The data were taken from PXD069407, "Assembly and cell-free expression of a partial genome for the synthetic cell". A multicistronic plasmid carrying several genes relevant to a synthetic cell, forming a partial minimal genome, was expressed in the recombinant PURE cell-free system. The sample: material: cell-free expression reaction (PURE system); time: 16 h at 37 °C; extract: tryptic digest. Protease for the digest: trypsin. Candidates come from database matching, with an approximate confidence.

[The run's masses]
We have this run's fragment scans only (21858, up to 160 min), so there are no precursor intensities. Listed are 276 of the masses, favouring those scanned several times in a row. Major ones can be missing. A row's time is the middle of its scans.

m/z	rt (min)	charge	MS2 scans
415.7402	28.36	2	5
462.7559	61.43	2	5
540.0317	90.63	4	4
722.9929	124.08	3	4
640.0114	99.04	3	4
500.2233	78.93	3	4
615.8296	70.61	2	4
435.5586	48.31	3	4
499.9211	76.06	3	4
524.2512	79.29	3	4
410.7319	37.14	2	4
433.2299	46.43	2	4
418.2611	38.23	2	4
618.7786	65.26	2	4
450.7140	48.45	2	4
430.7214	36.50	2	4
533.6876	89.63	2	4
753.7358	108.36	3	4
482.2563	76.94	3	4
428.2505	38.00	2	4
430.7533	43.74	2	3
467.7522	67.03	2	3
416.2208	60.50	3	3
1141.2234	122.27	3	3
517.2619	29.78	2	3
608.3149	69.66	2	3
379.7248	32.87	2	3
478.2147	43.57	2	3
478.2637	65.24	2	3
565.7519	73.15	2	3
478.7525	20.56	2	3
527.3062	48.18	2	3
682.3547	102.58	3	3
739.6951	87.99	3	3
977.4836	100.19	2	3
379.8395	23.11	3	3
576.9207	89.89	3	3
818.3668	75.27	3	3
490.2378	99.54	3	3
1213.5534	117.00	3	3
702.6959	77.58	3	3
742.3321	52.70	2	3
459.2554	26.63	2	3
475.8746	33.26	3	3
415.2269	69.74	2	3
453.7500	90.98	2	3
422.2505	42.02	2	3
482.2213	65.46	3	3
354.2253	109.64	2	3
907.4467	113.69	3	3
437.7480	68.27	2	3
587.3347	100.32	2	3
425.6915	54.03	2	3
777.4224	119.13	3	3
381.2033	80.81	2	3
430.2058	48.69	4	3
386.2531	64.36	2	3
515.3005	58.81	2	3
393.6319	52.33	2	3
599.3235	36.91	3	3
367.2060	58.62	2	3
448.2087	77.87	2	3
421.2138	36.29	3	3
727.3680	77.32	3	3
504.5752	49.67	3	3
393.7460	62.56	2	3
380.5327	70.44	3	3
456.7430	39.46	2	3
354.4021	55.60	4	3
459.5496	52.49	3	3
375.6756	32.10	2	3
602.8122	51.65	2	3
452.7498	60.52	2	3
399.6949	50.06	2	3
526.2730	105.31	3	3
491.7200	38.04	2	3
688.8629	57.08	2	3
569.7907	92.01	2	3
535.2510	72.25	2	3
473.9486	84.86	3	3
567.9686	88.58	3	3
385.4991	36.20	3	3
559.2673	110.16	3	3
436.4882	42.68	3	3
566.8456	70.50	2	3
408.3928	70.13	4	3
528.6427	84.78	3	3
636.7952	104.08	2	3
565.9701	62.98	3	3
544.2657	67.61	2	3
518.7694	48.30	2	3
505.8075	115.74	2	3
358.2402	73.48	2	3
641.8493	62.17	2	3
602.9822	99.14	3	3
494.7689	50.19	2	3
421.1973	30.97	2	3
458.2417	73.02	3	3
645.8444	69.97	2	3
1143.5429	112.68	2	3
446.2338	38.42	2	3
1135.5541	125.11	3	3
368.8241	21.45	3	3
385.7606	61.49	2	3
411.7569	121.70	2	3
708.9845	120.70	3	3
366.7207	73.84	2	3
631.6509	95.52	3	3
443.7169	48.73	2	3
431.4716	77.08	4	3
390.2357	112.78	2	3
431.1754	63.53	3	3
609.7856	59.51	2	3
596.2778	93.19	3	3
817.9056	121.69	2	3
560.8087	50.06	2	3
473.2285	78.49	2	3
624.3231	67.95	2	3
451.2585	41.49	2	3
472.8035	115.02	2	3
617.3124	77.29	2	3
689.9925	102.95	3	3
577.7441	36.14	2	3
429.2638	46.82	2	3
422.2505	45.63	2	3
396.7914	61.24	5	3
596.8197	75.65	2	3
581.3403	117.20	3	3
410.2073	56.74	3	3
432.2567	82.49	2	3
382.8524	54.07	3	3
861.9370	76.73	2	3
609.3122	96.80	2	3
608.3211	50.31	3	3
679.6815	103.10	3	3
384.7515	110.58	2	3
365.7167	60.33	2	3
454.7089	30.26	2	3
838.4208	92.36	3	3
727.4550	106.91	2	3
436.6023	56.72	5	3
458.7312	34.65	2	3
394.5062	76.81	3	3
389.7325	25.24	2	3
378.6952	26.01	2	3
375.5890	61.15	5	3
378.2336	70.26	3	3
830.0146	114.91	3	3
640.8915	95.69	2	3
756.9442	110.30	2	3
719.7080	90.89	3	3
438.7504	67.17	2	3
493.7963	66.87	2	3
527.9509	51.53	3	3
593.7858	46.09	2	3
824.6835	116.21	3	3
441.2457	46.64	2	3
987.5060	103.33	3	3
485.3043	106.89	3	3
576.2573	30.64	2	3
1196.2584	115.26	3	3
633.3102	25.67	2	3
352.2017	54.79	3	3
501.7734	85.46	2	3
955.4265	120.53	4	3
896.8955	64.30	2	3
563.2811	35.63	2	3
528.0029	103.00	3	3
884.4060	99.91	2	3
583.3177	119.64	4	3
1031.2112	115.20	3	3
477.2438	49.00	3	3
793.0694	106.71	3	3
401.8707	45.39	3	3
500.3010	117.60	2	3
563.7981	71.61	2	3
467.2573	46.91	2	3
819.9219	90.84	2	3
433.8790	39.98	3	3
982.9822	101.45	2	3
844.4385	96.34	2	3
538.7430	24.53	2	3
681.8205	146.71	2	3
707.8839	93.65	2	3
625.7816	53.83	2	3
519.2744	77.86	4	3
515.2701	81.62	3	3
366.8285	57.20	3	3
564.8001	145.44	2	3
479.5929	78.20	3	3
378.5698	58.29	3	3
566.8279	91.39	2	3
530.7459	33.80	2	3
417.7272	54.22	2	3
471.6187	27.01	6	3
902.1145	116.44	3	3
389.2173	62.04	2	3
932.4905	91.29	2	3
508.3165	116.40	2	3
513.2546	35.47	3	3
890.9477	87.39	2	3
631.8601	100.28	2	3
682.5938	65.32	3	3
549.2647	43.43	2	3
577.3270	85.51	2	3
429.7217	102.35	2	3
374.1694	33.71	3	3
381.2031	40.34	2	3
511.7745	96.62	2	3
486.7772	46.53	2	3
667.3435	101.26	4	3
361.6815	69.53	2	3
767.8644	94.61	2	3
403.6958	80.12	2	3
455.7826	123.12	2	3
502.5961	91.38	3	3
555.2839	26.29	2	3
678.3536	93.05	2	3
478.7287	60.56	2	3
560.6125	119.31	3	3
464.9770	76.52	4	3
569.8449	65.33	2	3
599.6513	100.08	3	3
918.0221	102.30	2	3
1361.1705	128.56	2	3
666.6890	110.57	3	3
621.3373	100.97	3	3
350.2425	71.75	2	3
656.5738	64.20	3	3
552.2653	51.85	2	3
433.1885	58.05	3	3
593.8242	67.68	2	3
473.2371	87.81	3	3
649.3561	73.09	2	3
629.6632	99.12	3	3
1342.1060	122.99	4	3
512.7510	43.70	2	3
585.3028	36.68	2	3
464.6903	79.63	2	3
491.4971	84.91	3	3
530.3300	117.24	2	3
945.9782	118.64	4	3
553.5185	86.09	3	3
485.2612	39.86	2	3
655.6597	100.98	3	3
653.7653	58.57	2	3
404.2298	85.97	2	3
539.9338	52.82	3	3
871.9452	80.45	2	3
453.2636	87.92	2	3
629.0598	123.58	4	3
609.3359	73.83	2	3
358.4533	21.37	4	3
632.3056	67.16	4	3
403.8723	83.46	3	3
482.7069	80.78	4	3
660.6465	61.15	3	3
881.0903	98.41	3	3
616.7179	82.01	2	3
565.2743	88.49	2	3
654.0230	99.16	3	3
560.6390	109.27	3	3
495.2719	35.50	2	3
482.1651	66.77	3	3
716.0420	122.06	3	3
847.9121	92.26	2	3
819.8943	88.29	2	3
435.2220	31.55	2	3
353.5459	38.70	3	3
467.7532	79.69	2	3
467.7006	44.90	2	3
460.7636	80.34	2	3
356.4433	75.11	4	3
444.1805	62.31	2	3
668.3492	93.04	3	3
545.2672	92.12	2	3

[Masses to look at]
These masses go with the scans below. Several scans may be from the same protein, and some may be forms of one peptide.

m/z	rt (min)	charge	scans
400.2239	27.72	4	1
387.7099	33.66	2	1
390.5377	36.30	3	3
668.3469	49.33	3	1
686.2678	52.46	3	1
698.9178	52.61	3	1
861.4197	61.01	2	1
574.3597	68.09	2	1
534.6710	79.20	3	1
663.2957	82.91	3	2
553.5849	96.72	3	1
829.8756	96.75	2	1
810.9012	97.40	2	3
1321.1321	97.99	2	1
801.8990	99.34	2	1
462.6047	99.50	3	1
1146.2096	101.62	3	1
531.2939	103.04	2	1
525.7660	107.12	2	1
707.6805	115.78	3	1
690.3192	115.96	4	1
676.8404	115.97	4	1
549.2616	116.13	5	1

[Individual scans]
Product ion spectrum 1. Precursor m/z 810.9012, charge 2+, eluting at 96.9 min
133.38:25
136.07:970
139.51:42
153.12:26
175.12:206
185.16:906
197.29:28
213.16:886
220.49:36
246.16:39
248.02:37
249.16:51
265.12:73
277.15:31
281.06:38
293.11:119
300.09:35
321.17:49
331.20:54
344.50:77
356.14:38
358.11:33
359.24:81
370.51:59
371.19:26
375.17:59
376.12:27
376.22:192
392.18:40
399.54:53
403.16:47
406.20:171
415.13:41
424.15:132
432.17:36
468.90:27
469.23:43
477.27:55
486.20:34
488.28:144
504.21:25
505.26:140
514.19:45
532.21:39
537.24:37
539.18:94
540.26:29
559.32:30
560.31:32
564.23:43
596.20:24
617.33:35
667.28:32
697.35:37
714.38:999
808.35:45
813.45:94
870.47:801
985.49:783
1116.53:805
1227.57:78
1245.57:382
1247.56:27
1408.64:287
Ion assignments: 175.12 -> y1 +R, 246.16 -> y2 +A, 359.24 -> y3 +L, 488.28 -> y4 +E, 617.33 -> y5 +E, 714.38 -> y6 +P, 813.45 -> y7 +V, 870.47 -> y8 +G, 985.49 -> y9 +D, 1116.53 -> y10 +M, 1245.57 -> y11 +E, 1408.64 -> y12 +Y, 213.16 -> b2 +VL, 376.22 -> b3 +Y, 505.26 -> b4 +E, 808.35 -> b7 +MDG, 697.35 -> y6-NH3, 1227.57 -> y11-H2O, 185.16 -> a2, 477.27 -> a4, 249.16 -> internal LY-CO, 265.12 -> internal YE-CO, 277.15 -> internal LY, 293.11 -> internal YE, 356.14 -> internal PEE, 358.11 -> internal EMD-H2O, 376.12 -> internal EMD, 403.16 -> internal MDGV, 406.20 -> internal LYE, 424.15 -> internal YEM, 469.23 -> internal PEEL, 537.24 -> internal LYEM, 539.18 -> internal YEMD, 540.26 -> internal PEELA, 136.07 -> imm Y
Proposed peptides:
- VLYEMDGVPEELAR - almost certain

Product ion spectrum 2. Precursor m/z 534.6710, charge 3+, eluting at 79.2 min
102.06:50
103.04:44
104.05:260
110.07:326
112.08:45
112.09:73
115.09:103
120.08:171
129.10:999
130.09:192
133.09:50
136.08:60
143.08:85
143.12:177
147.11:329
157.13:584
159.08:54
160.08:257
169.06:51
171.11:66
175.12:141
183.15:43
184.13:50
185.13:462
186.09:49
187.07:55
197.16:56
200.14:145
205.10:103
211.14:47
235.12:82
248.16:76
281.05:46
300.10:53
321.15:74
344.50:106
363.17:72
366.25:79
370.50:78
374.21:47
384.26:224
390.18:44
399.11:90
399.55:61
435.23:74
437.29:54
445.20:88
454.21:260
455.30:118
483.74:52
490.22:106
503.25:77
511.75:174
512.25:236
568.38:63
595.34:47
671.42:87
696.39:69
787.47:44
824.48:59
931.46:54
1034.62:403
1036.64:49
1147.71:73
Ion assignments: 147.11 -> y1 +K, 248.16 -> y2 +T, 595.34 -> y5 +TFV, 696.39 -> y6 +T, 824.48 -> y7 +K, 1034.62 -> y9 +PI, 1147.71 -> y10 +L, 185.13 -> b2 +LA, 455.30 -> b5 +AAK, 568.38 -> b6 +L, 129.10 -> y1-H2O, 130.09 -> y1-NH3, 437.29 -> b5-H2O, 157.13 -> a2, 384.26 -> internal AAKL, 120.08 -> imm F
Proposed peptides:
- LAAAKLPIKTTFVTK - almost certain

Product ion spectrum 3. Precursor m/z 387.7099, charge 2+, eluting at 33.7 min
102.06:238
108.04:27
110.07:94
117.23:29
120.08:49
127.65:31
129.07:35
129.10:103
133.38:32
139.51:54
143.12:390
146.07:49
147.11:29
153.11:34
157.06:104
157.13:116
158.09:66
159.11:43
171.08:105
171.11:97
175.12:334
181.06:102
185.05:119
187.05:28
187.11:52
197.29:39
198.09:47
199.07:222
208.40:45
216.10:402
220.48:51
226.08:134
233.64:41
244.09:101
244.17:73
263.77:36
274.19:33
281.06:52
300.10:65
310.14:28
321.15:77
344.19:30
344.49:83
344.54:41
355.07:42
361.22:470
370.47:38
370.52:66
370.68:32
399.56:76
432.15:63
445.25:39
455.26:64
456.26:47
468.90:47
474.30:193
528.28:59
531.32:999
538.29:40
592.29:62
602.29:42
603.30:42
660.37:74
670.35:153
Ion assignments: 175.12 -> y1 +R, 274.19 -> y2 +V, 361.22 -> y3 +S, 474.30 -> y4 +I, 531.32 -> y5 +G, 660.37 -> y6 +E, 244.09 -> b2 +NE, 158.09 -> y1-NH3, 344.19 -> y3-NH3, 226.08 -> b2-H2O, 216.10 -> a2, 143.12 -> internal GI-CO, 159.11 -> internal SV-CO, 171.11 -> internal GI, 187.11 -> internal SV, 102.06 -> imm E
Proposed peptides:
- NEGISVR - almost certain

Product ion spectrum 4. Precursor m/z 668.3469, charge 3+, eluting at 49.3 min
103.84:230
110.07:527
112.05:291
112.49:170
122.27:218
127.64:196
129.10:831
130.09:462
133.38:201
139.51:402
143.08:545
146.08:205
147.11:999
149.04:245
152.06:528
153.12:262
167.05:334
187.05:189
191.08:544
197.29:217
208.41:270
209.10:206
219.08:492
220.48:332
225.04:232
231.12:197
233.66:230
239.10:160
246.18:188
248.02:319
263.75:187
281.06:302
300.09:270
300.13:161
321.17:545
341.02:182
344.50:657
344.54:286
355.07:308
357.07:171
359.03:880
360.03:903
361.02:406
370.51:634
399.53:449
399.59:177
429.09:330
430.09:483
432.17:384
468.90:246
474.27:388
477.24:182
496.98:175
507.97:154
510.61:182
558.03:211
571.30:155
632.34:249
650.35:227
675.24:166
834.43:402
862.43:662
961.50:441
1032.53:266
Ion assignments: 147.11 -> y1 +K, 246.18 -> y2 +V, 474.27 -> y4 +PM, 632.34 -> y6 +AS, 862.43 -> y8 +TE, 961.50 -> y9 +V, 1032.53 -> y10 +A, 219.08 -> b2 +SM, 834.43 -> b7, 571.30 -> b10++ +HAV, 129.10 -> y1-H2O, 130.09 -> y1-NH3, 477.24 -> b8-H2O++, 191.08 -> a2, 110.07 -> imm H
Proposed peptides:
- SMVMRTKHAVTEASPMVK - almost certain

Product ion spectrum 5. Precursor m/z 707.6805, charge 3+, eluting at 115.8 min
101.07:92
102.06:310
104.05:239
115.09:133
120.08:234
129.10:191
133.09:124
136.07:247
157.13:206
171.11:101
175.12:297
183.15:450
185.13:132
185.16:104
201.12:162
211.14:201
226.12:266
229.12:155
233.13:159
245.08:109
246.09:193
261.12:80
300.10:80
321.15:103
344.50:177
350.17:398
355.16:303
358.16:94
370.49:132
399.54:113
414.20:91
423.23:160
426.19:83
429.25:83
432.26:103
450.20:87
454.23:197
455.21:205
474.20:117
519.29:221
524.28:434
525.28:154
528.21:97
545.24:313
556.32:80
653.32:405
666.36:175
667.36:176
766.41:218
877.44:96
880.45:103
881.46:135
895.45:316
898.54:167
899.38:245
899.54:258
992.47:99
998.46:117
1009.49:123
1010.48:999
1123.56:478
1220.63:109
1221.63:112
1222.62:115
Ion assignments: 175.12 -> y1 +R, 423.23 -> y3 +TF, 524.28 -> y4 +T, 653.32 -> y5 +E, 766.41 -> y6 +L, 895.45 -> y7 +E, 1010.48 -> y8 +D, 1123.56 -> y9 +I, 1222.62 -> y10 +V, 246.09 -> b2 +MN, 474.20 -> b4 +VE, 545.24 -> b5 +A, 899.38 -> b8 +PQE, 998.46 -> b9 +V, 877.44 -> y7-H2O, 992.47 -> y8-H2O, 528.21 -> b5-NH3, 201.12 -> internal VE-CO, 226.12 -> internal PQ, 229.12 -> internal VE, 245.08 -> internal DE, 350.17 -> internal TTF, 355.16 -> internal PQE, 358.16 -> internal IDE, 414.20 -> internal NVEA, 454.23 -> internal PQEV, 101.07 -> imm Q, 102.06 -> imm E, 104.05 -> imm M, 120.08 -> imm F
Proposed peptides:
- MNVEAPQEVIDELETTFR - almost certain

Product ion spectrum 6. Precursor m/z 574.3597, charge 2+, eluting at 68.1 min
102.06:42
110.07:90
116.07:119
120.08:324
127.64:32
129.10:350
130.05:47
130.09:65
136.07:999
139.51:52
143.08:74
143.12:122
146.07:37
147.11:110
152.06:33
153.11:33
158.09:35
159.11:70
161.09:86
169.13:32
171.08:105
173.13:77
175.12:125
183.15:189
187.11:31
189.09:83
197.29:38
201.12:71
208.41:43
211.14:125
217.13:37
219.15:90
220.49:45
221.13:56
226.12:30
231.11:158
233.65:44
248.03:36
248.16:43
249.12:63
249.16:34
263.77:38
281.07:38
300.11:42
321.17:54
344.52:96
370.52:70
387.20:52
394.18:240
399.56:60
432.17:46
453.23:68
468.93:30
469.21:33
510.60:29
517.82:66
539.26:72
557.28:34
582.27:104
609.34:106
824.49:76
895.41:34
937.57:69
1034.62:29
Relative to scan 2, the neutral mass is about 454.29 Da lighter. The peaks in common include scan 2's y1, y2, y7 and y9.
Ion assignments: 147.11 -> y1 +K, 248.16 -> y2 +T, 824.49 -> y7, 937.57 -> y8 +I, 1034.62 -> y9 +P, 517.82 -> y9++, 211.14 -> b2 +LP, 129.10 -> y1-H2O, 130.09 -> y1-NH3, 183.15 -> a2, 120.08 -> imm F
Proposed peptides:
- LPIKTTFVTK - almost certain

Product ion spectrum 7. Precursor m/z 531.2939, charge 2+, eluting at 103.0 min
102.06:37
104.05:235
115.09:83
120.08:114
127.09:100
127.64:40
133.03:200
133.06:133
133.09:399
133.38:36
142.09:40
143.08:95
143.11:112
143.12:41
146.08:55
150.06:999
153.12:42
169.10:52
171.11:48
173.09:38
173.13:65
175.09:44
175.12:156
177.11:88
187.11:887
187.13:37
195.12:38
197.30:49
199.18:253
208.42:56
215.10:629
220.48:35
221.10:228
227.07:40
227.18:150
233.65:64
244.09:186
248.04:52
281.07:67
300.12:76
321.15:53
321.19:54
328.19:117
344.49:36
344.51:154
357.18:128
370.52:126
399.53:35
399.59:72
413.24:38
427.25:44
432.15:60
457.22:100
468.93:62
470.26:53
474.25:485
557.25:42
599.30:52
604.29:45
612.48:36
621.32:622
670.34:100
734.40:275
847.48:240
Ion assignments: 175.12 -> y1 +R, 474.25 -> y4 +PAM, 621.32 -> y5 +F, 734.40 -> y6 +L, 847.48 -> y7 +I, 215.10 -> b2 +DV, 328.19 -> b3 +I, 457.22 -> y4-NH3, 604.29 -> y5-NH3, 187.11 -> a2, 169.10 -> internal PA, 199.18 -> internal IL-CO, 227.18 -> internal IL, 104.05 -> imm M, 120.08 -> imm F
Proposed peptides:
- DVILFPAMR - almost certain

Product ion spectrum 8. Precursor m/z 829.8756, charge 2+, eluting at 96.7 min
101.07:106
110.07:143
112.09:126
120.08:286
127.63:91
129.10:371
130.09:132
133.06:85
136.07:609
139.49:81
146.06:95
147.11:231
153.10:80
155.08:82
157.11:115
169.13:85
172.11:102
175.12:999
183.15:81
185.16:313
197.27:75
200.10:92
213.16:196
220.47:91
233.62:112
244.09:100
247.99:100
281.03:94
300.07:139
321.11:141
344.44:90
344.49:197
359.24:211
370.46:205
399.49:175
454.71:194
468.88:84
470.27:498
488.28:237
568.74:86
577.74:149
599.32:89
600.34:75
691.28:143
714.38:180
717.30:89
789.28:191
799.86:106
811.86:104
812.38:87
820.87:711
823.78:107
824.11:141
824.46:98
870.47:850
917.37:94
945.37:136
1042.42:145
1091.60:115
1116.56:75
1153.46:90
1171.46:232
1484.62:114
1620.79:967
Compared with scan 1, this peptide measures about 37.95 Da heavier. The peaks in common include scan 1's b2, y1, y3, y4, y6 and y8.
Ion assignments: 175.12 -> y1 +R, 359.24 -> y3 +LA, 488.28 -> y4 +E, 714.38 -> y6 +PE, 870.47 -> y8 +GV, 213.16 -> b2 +VL, 789.28 -> b6, 945.37 -> b8 +GV, 1042.42 -> b9 +P, 1171.46 -> b10 +E, 1484.62 -> b13 +ELA, 157.11 -> y1-H2O, 470.27 -> y4-H2O, 599.32 -> y5-H2O, 1153.46 -> b10-H2O, 185.16 -> a2, 917.37 -> a8, 820.87 -> parent-H2O++, 112.09 -> imm R-NH3, 136.07 -> imm Y
Proposed peptides:
- VLYEMDGVPEELAR and a calcium ion in place of two protons (+37.947 Da), position not fixed by the fragments - highly likely

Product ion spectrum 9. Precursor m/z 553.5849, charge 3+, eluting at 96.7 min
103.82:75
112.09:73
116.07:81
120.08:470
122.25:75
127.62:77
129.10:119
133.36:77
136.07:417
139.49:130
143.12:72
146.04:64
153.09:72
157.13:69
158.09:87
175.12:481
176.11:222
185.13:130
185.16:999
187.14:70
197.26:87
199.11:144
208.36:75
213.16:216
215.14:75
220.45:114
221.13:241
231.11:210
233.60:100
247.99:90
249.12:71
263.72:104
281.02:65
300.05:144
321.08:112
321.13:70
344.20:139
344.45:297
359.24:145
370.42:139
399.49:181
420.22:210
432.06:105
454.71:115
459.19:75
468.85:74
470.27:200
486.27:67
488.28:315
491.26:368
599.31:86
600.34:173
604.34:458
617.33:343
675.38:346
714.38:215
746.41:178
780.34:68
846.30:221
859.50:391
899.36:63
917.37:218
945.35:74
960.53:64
Same neutral mass as scan 8, at another charge and at about the same time. A modification may sit on another residue here, which would move the fragments between the two sites. The peaks in common include scan 8's b2, b8, y1, y3, y4 and y6.
Ion assignments: 175.12 -> y1 +R, 359.24 -> y3 +LA, 488.28 -> y4 +E, 617.33 -> y5 +E, 714.38 -> y6 +P, 780.34 -> y13++, 213.16 -> b2 +VL, 846.30 -> b7, 945.35 -> b8 +V, 158.09 -> y1-NH3, 470.27 -> y4-H2O, 599.31 -> y5-H2O, 185.16 -> a2, 917.37 -> a8, 112.09 -> imm R-NH3, 136.07 -> imm Y
Proposed peptides:
- VLYEMDGVPEELAR with a calcium ion in place of two protons (+37.947 Da); the site is not settled - highly likely

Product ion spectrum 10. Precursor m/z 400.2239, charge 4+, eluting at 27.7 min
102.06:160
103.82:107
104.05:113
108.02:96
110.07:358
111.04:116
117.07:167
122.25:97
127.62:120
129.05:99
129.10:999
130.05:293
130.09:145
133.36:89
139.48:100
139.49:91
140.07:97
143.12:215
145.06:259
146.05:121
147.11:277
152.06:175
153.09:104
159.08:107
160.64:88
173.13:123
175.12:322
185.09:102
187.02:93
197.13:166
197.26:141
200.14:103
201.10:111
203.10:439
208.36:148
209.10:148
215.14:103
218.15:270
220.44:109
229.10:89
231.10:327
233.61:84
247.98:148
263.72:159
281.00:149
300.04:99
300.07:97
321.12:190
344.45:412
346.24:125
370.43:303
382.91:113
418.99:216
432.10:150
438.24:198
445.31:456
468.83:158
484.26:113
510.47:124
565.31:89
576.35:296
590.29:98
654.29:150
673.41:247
Ion assignments: 147.11 -> y1 +K, 218.15 -> y2 +A, 346.24 -> y3 +K, 445.31 -> y4 +V, 576.35 -> y5 +M, 673.41 -> y6 +P, 438.24 -> b4, 129.10 -> y1-H2O, 130.09 -> y1-NH3, 200.14 -> y2-H2O, 102.06 -> imm E, 104.05 -> imm M, 110.07 -> imm H
Proposed peptides:
- TKHAVTEASPMVKAK - almost certain

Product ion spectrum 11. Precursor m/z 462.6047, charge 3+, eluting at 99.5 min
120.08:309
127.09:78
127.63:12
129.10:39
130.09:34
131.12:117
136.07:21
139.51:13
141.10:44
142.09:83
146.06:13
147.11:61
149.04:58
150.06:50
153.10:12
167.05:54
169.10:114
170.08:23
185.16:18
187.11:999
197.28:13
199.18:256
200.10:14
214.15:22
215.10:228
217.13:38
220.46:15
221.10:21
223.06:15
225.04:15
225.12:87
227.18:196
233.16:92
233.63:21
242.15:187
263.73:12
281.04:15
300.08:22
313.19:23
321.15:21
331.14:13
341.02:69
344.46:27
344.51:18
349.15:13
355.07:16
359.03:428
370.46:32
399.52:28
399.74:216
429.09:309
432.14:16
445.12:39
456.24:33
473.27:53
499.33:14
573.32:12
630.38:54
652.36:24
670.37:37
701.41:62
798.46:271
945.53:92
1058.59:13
Relative to scan 7, this peptide measures about 324.22 Da heavier. Shared peaks include that scan's b2. Moved by the same mass: scan 7's y1 to 499.33 (y4 here), y4 to 798.46 (y7 here), y5 to 945.53 (y8 here).
Ion assignments: 147.11 -> y1 +K, 499.33 -> y4 +RPV, 630.38 -> y5 +M, 701.41 -> y6 +A, 798.46 -> y7 +P, 399.74 -> y7++, 945.53 -> y8 +F, 473.27 -> y8++, 215.10 -> b2 +DV, 129.10 -> y1-H2O, 130.09 -> y1-NH3, 187.11 -> a2, 141.10 -> internal PA-CO, 169.10 -> internal PA, 199.18 -> internal IL-CO, 227.18 -> internal IL, 456.24 -> internal PAMR, 652.36 -> internal PAMRPV, 120.08 -> imm F
Proposed peptides:
- DVILFPAMRPVK - almost certain

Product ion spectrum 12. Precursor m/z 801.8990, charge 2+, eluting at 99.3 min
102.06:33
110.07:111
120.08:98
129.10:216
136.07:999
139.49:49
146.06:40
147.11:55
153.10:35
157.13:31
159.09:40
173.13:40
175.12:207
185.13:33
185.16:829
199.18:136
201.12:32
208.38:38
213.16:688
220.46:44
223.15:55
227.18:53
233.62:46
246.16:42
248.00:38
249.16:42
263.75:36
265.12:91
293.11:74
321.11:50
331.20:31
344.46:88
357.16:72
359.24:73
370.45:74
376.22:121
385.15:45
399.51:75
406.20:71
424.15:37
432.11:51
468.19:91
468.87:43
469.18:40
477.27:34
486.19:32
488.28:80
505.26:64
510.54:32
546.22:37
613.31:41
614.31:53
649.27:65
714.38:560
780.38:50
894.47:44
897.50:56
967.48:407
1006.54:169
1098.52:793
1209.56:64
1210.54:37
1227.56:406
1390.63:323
Relative to scan 1, this peptide measures about 18.00 Da lighter. Shared peaks include scan 1's b2, b3, b4, y1, y2, y3, y4 and y6. Moved by the same mass: scan 1's y9 to 967.48, y10 to 1098.52, y11 to 1227.56, y12 to 1390.63.
Ion assignments: 175.12 -> y1 +R, 246.16 -> y2 +A, 359.24 -> y3 +L, 488.28 -> y4 +E, 714.38 -> y6 +PE, 967.48 -> y9 +D(-h2o)GV, 1098.52 -> y10 +M, 1227.56 -> y11 +E, 1390.63 -> y12 +Y, 213.16 -> b2 +VL, 376.22 -> b3 +Y, 505.26 -> b4 +E, 1209.56 -> y11-H2O, 1210.54 -> y11-NH3, 185.16 -> a2, 477.27 -> a4, 157.13 -> internal LA-CO, 185.13 -> internal LA, 265.12 -> internal YE-CO, 293.11 -> internal YE, 385.15 -> internal MD(-h2o)GV, 406.20 -> internal LYE, 424.15 -> internal YEM, 102.06 -> imm E, 136.07 -> imm Y
Proposed peptides:
- VLYEMD(-h2o)GVPEELAR - highly likely

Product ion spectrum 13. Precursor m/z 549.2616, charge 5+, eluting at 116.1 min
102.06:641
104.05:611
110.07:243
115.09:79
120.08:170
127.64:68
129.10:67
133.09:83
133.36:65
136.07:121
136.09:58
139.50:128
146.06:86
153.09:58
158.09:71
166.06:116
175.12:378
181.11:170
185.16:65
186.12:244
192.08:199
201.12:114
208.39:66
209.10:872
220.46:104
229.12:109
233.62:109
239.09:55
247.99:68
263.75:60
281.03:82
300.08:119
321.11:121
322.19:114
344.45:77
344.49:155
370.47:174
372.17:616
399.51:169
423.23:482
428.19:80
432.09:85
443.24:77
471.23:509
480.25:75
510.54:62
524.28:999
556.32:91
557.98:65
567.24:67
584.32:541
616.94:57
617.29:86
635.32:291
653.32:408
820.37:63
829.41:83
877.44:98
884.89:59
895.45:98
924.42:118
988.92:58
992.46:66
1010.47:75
Relative to scan 5, this peptide measures about 621.25 Da heavier. Recurring here: scan 5's y1, y3, y4, y5, y7 and y8.
Ion assignments: 175.12 -> y1 +R, 322.19 -> y2 +F, 423.23 -> y3 +T, 524.28 -> y4 +T, 653.32 -> y5 +E, 895.45 -> y7 +EL, 1010.47 -> y8 +D, 209.10 -> b2 +AH, 372.17 -> b3 +Y, 471.23 -> b4 +V, 584.32 -> b5 +L, 829.41 -> b7 +MN, 924.42 -> b16++, 988.92 -> b17++ +E, 158.09 -> y1-NH3, 635.32 -> y5-H2O, 877.44 -> y7-H2O, 992.46 -> y8-H2O, 181.11 -> a2, 443.24 -> a4, 556.32 -> a5, 201.12 -> internal VE-CO, 229.12 -> internal VE, 102.06 -> imm E, 104.05 -> imm M, 110.07 -> imm H, 120.08 -> imm F, 136.07 -> imm Y
Proposed peptides:
- AHYVLMNVEAPQEVIDELETTFR with a calcium ion in place of two protons (+37.947 Da); the site is not settled - highly likely

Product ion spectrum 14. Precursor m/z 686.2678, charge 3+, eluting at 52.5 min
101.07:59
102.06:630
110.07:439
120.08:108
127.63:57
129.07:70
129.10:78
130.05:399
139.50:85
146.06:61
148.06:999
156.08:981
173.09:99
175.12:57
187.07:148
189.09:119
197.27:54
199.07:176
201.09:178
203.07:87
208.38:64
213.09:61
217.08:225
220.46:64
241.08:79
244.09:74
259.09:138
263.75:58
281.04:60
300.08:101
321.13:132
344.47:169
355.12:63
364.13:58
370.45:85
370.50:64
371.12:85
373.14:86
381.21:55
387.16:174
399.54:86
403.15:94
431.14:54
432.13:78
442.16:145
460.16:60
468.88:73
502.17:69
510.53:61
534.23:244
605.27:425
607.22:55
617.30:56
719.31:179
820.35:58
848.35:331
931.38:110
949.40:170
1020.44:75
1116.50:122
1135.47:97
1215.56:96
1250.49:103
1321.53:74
Ion assignments: 148.06 -> y1 +E, 364.13 -> y3 +SE, 607.22 -> y6 +AGD, 387.16 -> b3 +RDD, 534.23 -> b4 +F, 605.27 -> b5 +A, 719.31 -> b6 +N, 848.35 -> b7 +E, 949.40 -> b8 +T, 1020.44 -> b9 +A, 1135.47 -> b10 +D, 1250.49 -> b11 +D, 1321.53 -> b12 +A, 130.05 -> y1-H2O, 259.09 -> y2-H2O, 244.09 -> internal AGD, 373.14 -> internal ADDA, 403.15 -> internal TADD, 431.14 -> internal DDAE, 102.06 -> imm E, 120.08 -> imm F
Proposed peptides:
- RDDFANETADDAEAGDSEE - almost certain

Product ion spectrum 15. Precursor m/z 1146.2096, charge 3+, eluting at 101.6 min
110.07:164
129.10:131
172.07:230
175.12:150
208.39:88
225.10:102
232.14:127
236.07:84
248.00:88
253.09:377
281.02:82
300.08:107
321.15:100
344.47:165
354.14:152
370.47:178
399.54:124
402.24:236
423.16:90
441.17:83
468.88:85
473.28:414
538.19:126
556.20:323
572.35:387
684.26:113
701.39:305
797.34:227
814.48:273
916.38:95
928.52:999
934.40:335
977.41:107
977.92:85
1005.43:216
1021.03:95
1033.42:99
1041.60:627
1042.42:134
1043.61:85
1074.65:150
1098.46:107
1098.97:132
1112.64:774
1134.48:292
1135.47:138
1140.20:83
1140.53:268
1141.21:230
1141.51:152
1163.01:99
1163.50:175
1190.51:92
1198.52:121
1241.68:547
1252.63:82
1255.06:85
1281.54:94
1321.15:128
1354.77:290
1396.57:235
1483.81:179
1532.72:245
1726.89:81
Ion assignments: 175.12 -> y1 +R, 232.14 -> y2 +G, 402.24 -> y4 +VA, 473.28 -> y5 +A, 572.35 -> y6 +V, 701.39 -> y7 +E, 814.48 -> y8 +I, 928.52 -> y9 +N, 1041.60 -> y10 +L, 1112.64 -> y11 +A, 1241.68 -> y12 +E, 1354.77 -> y13 +L, 1483.81 -> y14 +E, 1726.89 -> y16 +NE, 1021.03 -> y19++ +GKE, 253.09 -> b2 +DH, 354.14 -> b3 +T, 441.17 -> b4 +S, 556.20 -> b5 +D, 684.26 -> b6 +Q, 797.34 -> b7 +L, 934.40 -> b8 +H, 1005.43 -> b9 +A, 1134.48 -> b10 +E, 1281.54 -> b11 +F, 1396.57 -> b12 +D, 977.41 -> b17++, 1198.52 -> b21++, 1255.06 -> b22++ +L, 423.16 -> b4-H2O, 538.19 -> b5-H2O, 1033.42 -> b18-NH3++, 225.10 -> a2, 1140.20 -> parent-H2O+++, 1140.53 -> parent-NH3+++, 110.07 -> imm H
Proposed peptides:
- DHTSDQLHAEFDGKENEELEALNIEVAVAGR - almost certain

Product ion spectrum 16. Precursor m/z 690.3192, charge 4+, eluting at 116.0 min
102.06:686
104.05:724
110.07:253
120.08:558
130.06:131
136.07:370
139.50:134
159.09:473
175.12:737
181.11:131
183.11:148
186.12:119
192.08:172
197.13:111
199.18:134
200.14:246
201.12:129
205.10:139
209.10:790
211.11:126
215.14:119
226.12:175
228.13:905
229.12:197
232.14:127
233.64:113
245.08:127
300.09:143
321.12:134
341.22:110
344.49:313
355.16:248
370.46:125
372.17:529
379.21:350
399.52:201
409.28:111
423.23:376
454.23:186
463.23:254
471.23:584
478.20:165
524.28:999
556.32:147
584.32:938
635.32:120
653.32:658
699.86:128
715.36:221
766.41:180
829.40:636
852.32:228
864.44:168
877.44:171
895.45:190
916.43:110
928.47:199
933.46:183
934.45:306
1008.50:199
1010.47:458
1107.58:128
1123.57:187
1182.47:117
Against scan 13, this peptide measures about 15.98 Da heavier. Shared peaks include scan 13's b5, b7, y1, y3, y4, y5, y7 and y8.
Ion assignments: 175.12 -> y1 +R, 423.23 -> y3 +TF, 524.28 -> y4 +T, 653.32 -> y5 +E, 766.41 -> y6 +L, 895.45 -> y7 +E, 1010.47 -> y8 +D, 1123.57 -> y9 +I, 209.10 -> b2 +AH, 372.17 -> b3 +Y, 471.23 -> b4 +V, 584.32 -> b5 +L, 715.36 -> b6 +M, 829.40 -> b7 +N, 928.47 -> b8 +V, 635.32 -> y5-H2O, 877.44 -> y7-H2O, 181.11 -> a2, 556.32 -> a5, 201.12 -> internal VE-CO, 211.11 -> internal VE-H2O, 229.12 -> internal VE, 245.08 -> internal DE, 102.06 -> imm E, 104.05 -> imm M, 110.07 -> imm H, 120.08 -> imm F, 136.07 -> imm Y
Proposed peptides:
- AHYVLMNVEAP(ox)QEVIDELETTFR plus a calcium ion in place of two protons (+37.947 Da), site not determined - highly likely

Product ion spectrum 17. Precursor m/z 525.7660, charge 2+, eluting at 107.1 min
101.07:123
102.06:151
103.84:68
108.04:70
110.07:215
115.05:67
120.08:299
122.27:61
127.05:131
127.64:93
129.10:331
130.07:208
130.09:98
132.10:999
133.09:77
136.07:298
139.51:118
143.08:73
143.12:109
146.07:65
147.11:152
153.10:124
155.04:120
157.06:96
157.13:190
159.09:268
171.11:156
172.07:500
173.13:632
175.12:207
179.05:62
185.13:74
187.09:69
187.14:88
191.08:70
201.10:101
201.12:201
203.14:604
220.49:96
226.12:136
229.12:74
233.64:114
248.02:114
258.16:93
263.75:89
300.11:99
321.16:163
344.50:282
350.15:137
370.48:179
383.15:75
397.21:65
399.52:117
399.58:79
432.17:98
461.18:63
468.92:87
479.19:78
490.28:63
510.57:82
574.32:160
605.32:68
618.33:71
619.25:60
Ion assignments: 132.10 -> y1 +L, 203.14 -> y2 +A, 172.07 -> b2 +GN, 185.13 -> y2-H2O, 155.04 -> b2-NH3, 383.15 -> b4-NH3, 461.18 -> internal EYW-H2O, 479.19 -> internal EYW, 102.06 -> imm E, 136.07 -> imm Y, 159.09 -> imm W
Proposed peptides:
- GNVEYWVAL - less likely

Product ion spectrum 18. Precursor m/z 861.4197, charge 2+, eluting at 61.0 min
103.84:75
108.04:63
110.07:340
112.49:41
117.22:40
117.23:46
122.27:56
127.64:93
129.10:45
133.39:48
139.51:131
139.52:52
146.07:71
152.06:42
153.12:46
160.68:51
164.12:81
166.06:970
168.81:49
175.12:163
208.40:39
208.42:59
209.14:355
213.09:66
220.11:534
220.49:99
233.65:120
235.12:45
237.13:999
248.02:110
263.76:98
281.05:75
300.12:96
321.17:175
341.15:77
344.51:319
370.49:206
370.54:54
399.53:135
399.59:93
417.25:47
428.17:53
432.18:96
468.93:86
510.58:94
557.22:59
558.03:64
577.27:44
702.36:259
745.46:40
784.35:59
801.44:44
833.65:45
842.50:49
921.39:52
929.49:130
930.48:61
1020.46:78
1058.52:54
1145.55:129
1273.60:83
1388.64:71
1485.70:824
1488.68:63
Ion assignments: 175.12 -> y1 +R, 417.25 -> y3 +IE, 702.36 -> y6 +PGM, 801.44 -> y7 +V, 929.49 -> y8 +Q, 1058.52 -> y9 +E, 1145.55 -> y10 +S, 1273.60 -> y11 +Q, 1388.64 -> y12 +D, 1485.70 -> y13 +P, 237.13 -> b2 +VH, 577.27 -> b5 +PDQ, 921.39 -> b8 +SEQ, 1020.46 -> b9 +V, 209.14 -> a2, 213.09 -> internal PD, 235.12 -> internal HP, 341.15 -> internal PDQ, 428.17 -> internal PDQS, 557.22 -> internal PDQSE, 110.07 -> imm H
Proposed peptides:
- VHPDQSEQVPGMIER - almost certain

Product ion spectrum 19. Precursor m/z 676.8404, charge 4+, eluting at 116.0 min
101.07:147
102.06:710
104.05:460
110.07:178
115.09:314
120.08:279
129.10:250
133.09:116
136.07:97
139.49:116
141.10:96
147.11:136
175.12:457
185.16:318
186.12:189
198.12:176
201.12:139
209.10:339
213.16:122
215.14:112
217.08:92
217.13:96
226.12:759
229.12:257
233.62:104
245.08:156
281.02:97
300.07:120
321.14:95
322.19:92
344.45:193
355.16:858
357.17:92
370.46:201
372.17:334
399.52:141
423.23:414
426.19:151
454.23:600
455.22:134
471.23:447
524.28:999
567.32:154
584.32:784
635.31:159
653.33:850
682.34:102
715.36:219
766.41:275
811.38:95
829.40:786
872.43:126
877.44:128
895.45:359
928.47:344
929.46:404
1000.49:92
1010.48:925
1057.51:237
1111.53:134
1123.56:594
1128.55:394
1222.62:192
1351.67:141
Compared with scan 13, the neutral mass is about 37.94 Da lighter. Shared peaks include scan 13's b7, y1, y2, y3, y4, y5, y7 and y8.
Ion assignments: 175.12 -> y1 +R, 322.19 -> y2 +F, 423.23 -> y3 +T, 524.28 -> y4 +T, 653.33 -> y5 +E, 766.41 -> y6 +L, 895.45 -> y7 +E, 1010.48 -> y8 +D, 1123.56 -> y9 +I, 1222.62 -> y10 +V, 1351.67 -> y11 +E, 209.10 -> b2 +AH, 372.17 -> b3 +Y, 471.23 -> b4 +V, 584.32 -> b5 +L, 715.36 -> b6 +M, 829.40 -> b7 +N, 928.47 -> b8 +V, 1057.51 -> b9 +E, 1128.55 -> b10 +A, 635.31 -> y5-H2O, 877.44 -> y7-H2O, 929.46 -> y16-H2O++, 811.38 -> b7-H2O, 1111.53 -> b10-NH3, 185.16 -> internal VL-CO, 198.12 -> internal PQ-CO, 201.12 -> internal VE-CO, 213.16 -> internal VL, 217.08 -> internal DE-CO, 226.12 -> internal PQ, 229.12 -> internal VE, 245.08 -> internal DE, 355.16 -> internal PQE, 357.17 -> internal QEV, 454.23 -> internal PQEV, 682.34 -> internal PQEVID, 101.07 -> imm Q, 102.06 -> imm E, 104.05 -> imm M, 110.07 -> imm H, 120.08 -> imm F, 136.07 -> imm Y
Proposed peptides:
- AHYVLMNVEAPQEVIDELETTFR - almost certain

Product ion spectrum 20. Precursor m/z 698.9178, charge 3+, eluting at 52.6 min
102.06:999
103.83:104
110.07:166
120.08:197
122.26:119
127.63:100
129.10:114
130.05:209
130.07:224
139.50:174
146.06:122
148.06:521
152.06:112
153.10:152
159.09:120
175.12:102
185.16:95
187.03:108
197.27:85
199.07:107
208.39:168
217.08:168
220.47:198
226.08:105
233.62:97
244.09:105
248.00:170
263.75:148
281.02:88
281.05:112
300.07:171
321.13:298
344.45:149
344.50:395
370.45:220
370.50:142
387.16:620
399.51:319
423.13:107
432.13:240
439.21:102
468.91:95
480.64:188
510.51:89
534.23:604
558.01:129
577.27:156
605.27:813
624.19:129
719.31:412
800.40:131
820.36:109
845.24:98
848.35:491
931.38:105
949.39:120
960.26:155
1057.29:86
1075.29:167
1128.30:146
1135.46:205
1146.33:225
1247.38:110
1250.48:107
Against scan 14, the neutral mass is about 37.95 Da heavier. Shared peaks include scan 14's b4, b5, b6, b7, b8, b10, b11 and y1.
Ion assignments: 148.06 -> y1 +E, 845.24 -> y8, 960.26 -> y9 +D, 1075.29 -> y10 +D, 1146.33 -> y11 +A, 1247.38 -> y12 +T, 387.16 -> b3 +RDD, 534.23 -> b4 +F, 605.27 -> b5 +A, 719.31 -> b6 +N, 848.35 -> b7 +E, 949.39 -> b8 +T, 1135.46 -> b10 +AD, 1250.48 -> b11 +D, 130.05 -> y1-H2O, 1057.29 -> y10-H2O, 931.38 -> b8-H2O, 577.27 -> a5, 820.36 -> a7, 199.07 -> internal SE-H2O, 217.08 -> internal SE, 226.08 -> internal NE-H2O, 244.09 -> internal NE, 102.06 -> imm E, 120.08 -> imm F
Proposed peptides:
- RDDFANETADDAEAGDSEE + a calcium ion in place of two protons (+37.947 Da) (site open) - highly likely

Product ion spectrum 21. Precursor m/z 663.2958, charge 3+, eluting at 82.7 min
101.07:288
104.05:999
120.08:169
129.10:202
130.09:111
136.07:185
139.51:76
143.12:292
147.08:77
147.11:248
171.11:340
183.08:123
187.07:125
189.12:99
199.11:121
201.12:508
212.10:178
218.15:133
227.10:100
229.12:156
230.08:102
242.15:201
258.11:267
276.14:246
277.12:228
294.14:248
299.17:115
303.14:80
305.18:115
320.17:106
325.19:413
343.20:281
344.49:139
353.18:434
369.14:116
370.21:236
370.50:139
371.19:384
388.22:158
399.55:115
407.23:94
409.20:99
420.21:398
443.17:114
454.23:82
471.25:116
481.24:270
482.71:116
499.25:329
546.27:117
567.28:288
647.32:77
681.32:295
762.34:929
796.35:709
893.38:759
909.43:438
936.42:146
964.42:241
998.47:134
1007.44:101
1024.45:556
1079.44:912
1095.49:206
Ion assignments: 147.11 -> y1 +K, 218.15 -> y2 +A, 305.18 -> y3 +S, 420.21 -> y4 +D, 567.28 -> y5 +F, 681.32 -> y6 +N, 796.35 -> y7 +D, 909.43 -> y8 +L, 1024.45 -> y9 +D, 1095.49 -> y10 +A, 320.17 -> b2 +YR, 546.27 -> b4 +PE, 647.32 -> b5 +T, 762.34 -> b6 +D, 893.38 -> b7 +M, 964.42 -> b8 +A, 482.71 -> b8++, 1079.44 -> b9 +D, 129.10 -> y1-H2O, 130.09 -> y1-NH3, 201.12 -> y2-NH3, 1007.44 -> y9-NH3, 303.14 -> b2-NH3, 936.42 -> a8, 187.07 -> internal AD, 199.11 -> internal PE-CO, 227.10 -> internal PE, 229.12 -> internal DL, 230.08 -> internal DN, 443.17 -> internal PETD, 104.05 -> imm M, 120.08 -> imm F, 136.07 -> imm Y
Proposed peptides:
- YRPETDMADLDNFDSAK - almost certain

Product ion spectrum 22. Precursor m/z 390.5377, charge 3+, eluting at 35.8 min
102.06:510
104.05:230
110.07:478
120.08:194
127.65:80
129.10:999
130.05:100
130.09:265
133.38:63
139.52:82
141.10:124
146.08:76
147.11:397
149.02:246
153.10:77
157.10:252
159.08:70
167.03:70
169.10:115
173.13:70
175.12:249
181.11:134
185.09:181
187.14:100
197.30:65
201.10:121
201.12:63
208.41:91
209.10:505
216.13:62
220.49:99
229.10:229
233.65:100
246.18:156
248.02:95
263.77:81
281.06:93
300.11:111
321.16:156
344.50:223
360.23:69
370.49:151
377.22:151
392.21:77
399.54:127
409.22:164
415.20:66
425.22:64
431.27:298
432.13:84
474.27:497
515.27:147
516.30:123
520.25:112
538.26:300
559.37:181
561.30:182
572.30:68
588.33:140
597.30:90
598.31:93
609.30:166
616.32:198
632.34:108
Compared with scan 4, this peptide measures about 833.43 Da lighter. The peaks in common include that scan's y1, y2, y4 and y6.
Ion assignments: 147.11 -> y1 +K, 246.18 -> y2 +V, 377.22 -> y3 +M, 474.27 -> y4 +P, 561.30 -> y5 +S, 632.34 -> y6 +A, 209.10 -> b2 +HA, 409.22 -> b4 +VT, 538.26 -> b5 +E, 609.30 -> b6 +A, 129.10 -> y1-H2O, 130.09 -> y1-NH3, 520.25 -> b5-H2O, 181.11 -> a2, 415.20 -> internal SPMV, 102.06 -> imm E, 104.05 -> imm M, 110.07 -> imm H
Proposed peptides:
- HAVTEASPMVK - almost certain

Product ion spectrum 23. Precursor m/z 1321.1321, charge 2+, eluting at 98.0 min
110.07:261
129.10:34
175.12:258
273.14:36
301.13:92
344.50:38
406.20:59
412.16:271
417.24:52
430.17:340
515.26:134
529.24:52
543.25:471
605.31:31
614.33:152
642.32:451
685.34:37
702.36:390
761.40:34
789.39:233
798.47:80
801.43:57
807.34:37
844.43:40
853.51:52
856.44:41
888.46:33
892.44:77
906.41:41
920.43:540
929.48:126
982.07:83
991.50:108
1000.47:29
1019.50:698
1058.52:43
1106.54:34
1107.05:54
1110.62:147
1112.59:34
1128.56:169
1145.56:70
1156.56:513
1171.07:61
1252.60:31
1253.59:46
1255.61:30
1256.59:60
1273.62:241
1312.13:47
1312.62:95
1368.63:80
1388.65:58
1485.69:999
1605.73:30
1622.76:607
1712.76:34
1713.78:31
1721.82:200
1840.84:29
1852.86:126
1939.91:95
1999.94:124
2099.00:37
Against scan 18, this peptide measures about 919.42 Da heavier. The peaks in common include that scan's y6, y7, y8, y9, y10, y11, y12 and y13. Shifted by that mass: that scan's b2 to 1156.56 (b9 here), b8 to 1840.84 (b15 here), b9 to 1939.91 (b16 here).
Ion assignments: 175.12 -> y1 +R, 417.24 -> y3 +IE, 605.31 -> y5 +GM, 702.36 -> y6 +P, 801.43 -> y7 +V, 929.48 -> y8 +Q, 1058.52 -> y9 +E, 1145.56 -> y10 +S, 1273.62 -> y11 +Q, 1388.65 -> y12 +D, 1485.69 -> y13 +P, 1622.76 -> y14 +H, 1721.82 -> y15 +V, 1852.86 -> y16 +M, 1999.94 -> y17 +F, 1000.47 -> y17++, 2099.00 -> y18 +V, 1106.54 -> y19++ +I, 1171.07 -> y20++ +E, 1252.60 -> y21++ +Y, 301.13 -> b2 +HY, 430.17 -> b3 +E, 543.25 -> b4 +I, 642.32 -> b5 +V, 789.39 -> b6 +F, 920.43 -> b7 +M, 1019.50 -> b8 +V, 1156.56 -> b9 +H, 1368.63 -> b11 +PD, 1712.76 -> b14 +QSE, 1840.84 -> b15 +Q, 1939.91 -> b16 +V, 685.34 -> y6-NH3, 1255.61 -> y11-H2O, 1256.59 -> y11-NH3, 1605.73 -> y14-NH3, 412.16 -> b3-H2O, 273.14 -> a2, 614.33 -> a5, 761.40 -> a6, 892.44 -> a7, 991.50 -> a8, 1128.56 -> a9, 1312.13 -> parent-H2O++, 1312.62 -> parent-NH3++, 406.20 -> internal YEI, 110.07 -> imm H, 1107.05 -> y19++ isotope
Proposed peptides:
- HYEIVFMVHPDQSEQVPGMIER - almost certain

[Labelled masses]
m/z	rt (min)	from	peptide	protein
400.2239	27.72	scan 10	TKHAVTEASPMVKAK	rpsF
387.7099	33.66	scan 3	NEGISVR	lysS (or a close relative)
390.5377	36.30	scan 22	HAVTEASPMVK	rpsF
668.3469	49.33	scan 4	SMVMRTKHAVTEASPMVK	rpsF
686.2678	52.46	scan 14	RDDFANETADDAEAGDSEE	rpsF
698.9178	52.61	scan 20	RDDFANETADDAEAGDSEE with a calcium ion in place of two protons (+37.947 Da) (unlocalised)	rpsF
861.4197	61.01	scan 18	VHPDQSEQVPGMIER	rpsF
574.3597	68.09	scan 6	LPIKTTFVTK	rplP
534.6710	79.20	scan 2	LAAAKLPIKTTFVTK	rplP
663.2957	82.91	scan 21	YRPETDMADLDNFDSAK	lysS
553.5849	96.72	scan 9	VLYEMDGVPEELAR plus a calcium ion in place of two protons (+37.947 Da), site not determined	rplP
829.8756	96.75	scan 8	VLYEMDGVPEELAR with a calcium ion in place of two protons (+37.947 Da); the site is not settled	rplP
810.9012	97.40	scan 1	VLYEMDGVPEELAR	rplP
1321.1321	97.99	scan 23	HYEIVFMVHPDQSEQVPGMIER	rpsF
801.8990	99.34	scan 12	VLYEMD(-h2o)GVPEELAR	rplP
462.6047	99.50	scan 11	DVILFPAMRPVK	lysS
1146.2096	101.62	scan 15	DHTSDQLHAEFDGKENEELEALNIEVAVAGR	lysS
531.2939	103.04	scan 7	DVILFPAMR	lysS (or a close relative)
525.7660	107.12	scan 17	GNVEYWVAL (only a guess)	rplP, if the peptide is right
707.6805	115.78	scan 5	MNVEAPQEVIDELETTFR	rpsF
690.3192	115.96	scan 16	AHYVLMNVEAP(ox)QEVIDELETTFR and a calcium ion in place of two protons (+37.947 Da), position not fixed by the fragments	rpsF
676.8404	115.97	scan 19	AHYVLMNVEAPQEVIDELETTFR	rpsF
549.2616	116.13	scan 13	AHYVLMNVEAPQEVIDELETTFR plus a calcium ion in place of two protons (+37.947 Da), site not determined	rpsF

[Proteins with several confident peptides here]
- Scans 1, 2, 6, 8, 9 and 12: 3 peptides of Large ribosomal subunit protein uL16 (rplP, P0ADY9, Escherichia coli). These scans cover residues 101-114 and 119-133 of its 136 residues. Scan 17 may belong here too.
- Scans 3, 7, 11, 15 and 21: 5 peptides of Lysine--tRNA ligase (lysS, P0A8N3, Escherichia coli). These scans cover residues 43-73, 264-270, 336-352 and 494-505 of its 505 residues. 2 of the peptides could also come from a close relative.
- Scans 4, 5, 10, 13, 14, 16, 18, 19, 20, 22 and 23: 8 peptides of Small ribosomal subunit protein bS6 (rpsF, P0A4D1, Escherichia coli). These scans cover residues 3-24, 57-79, 87-106 and 113-131 of its 131 residues.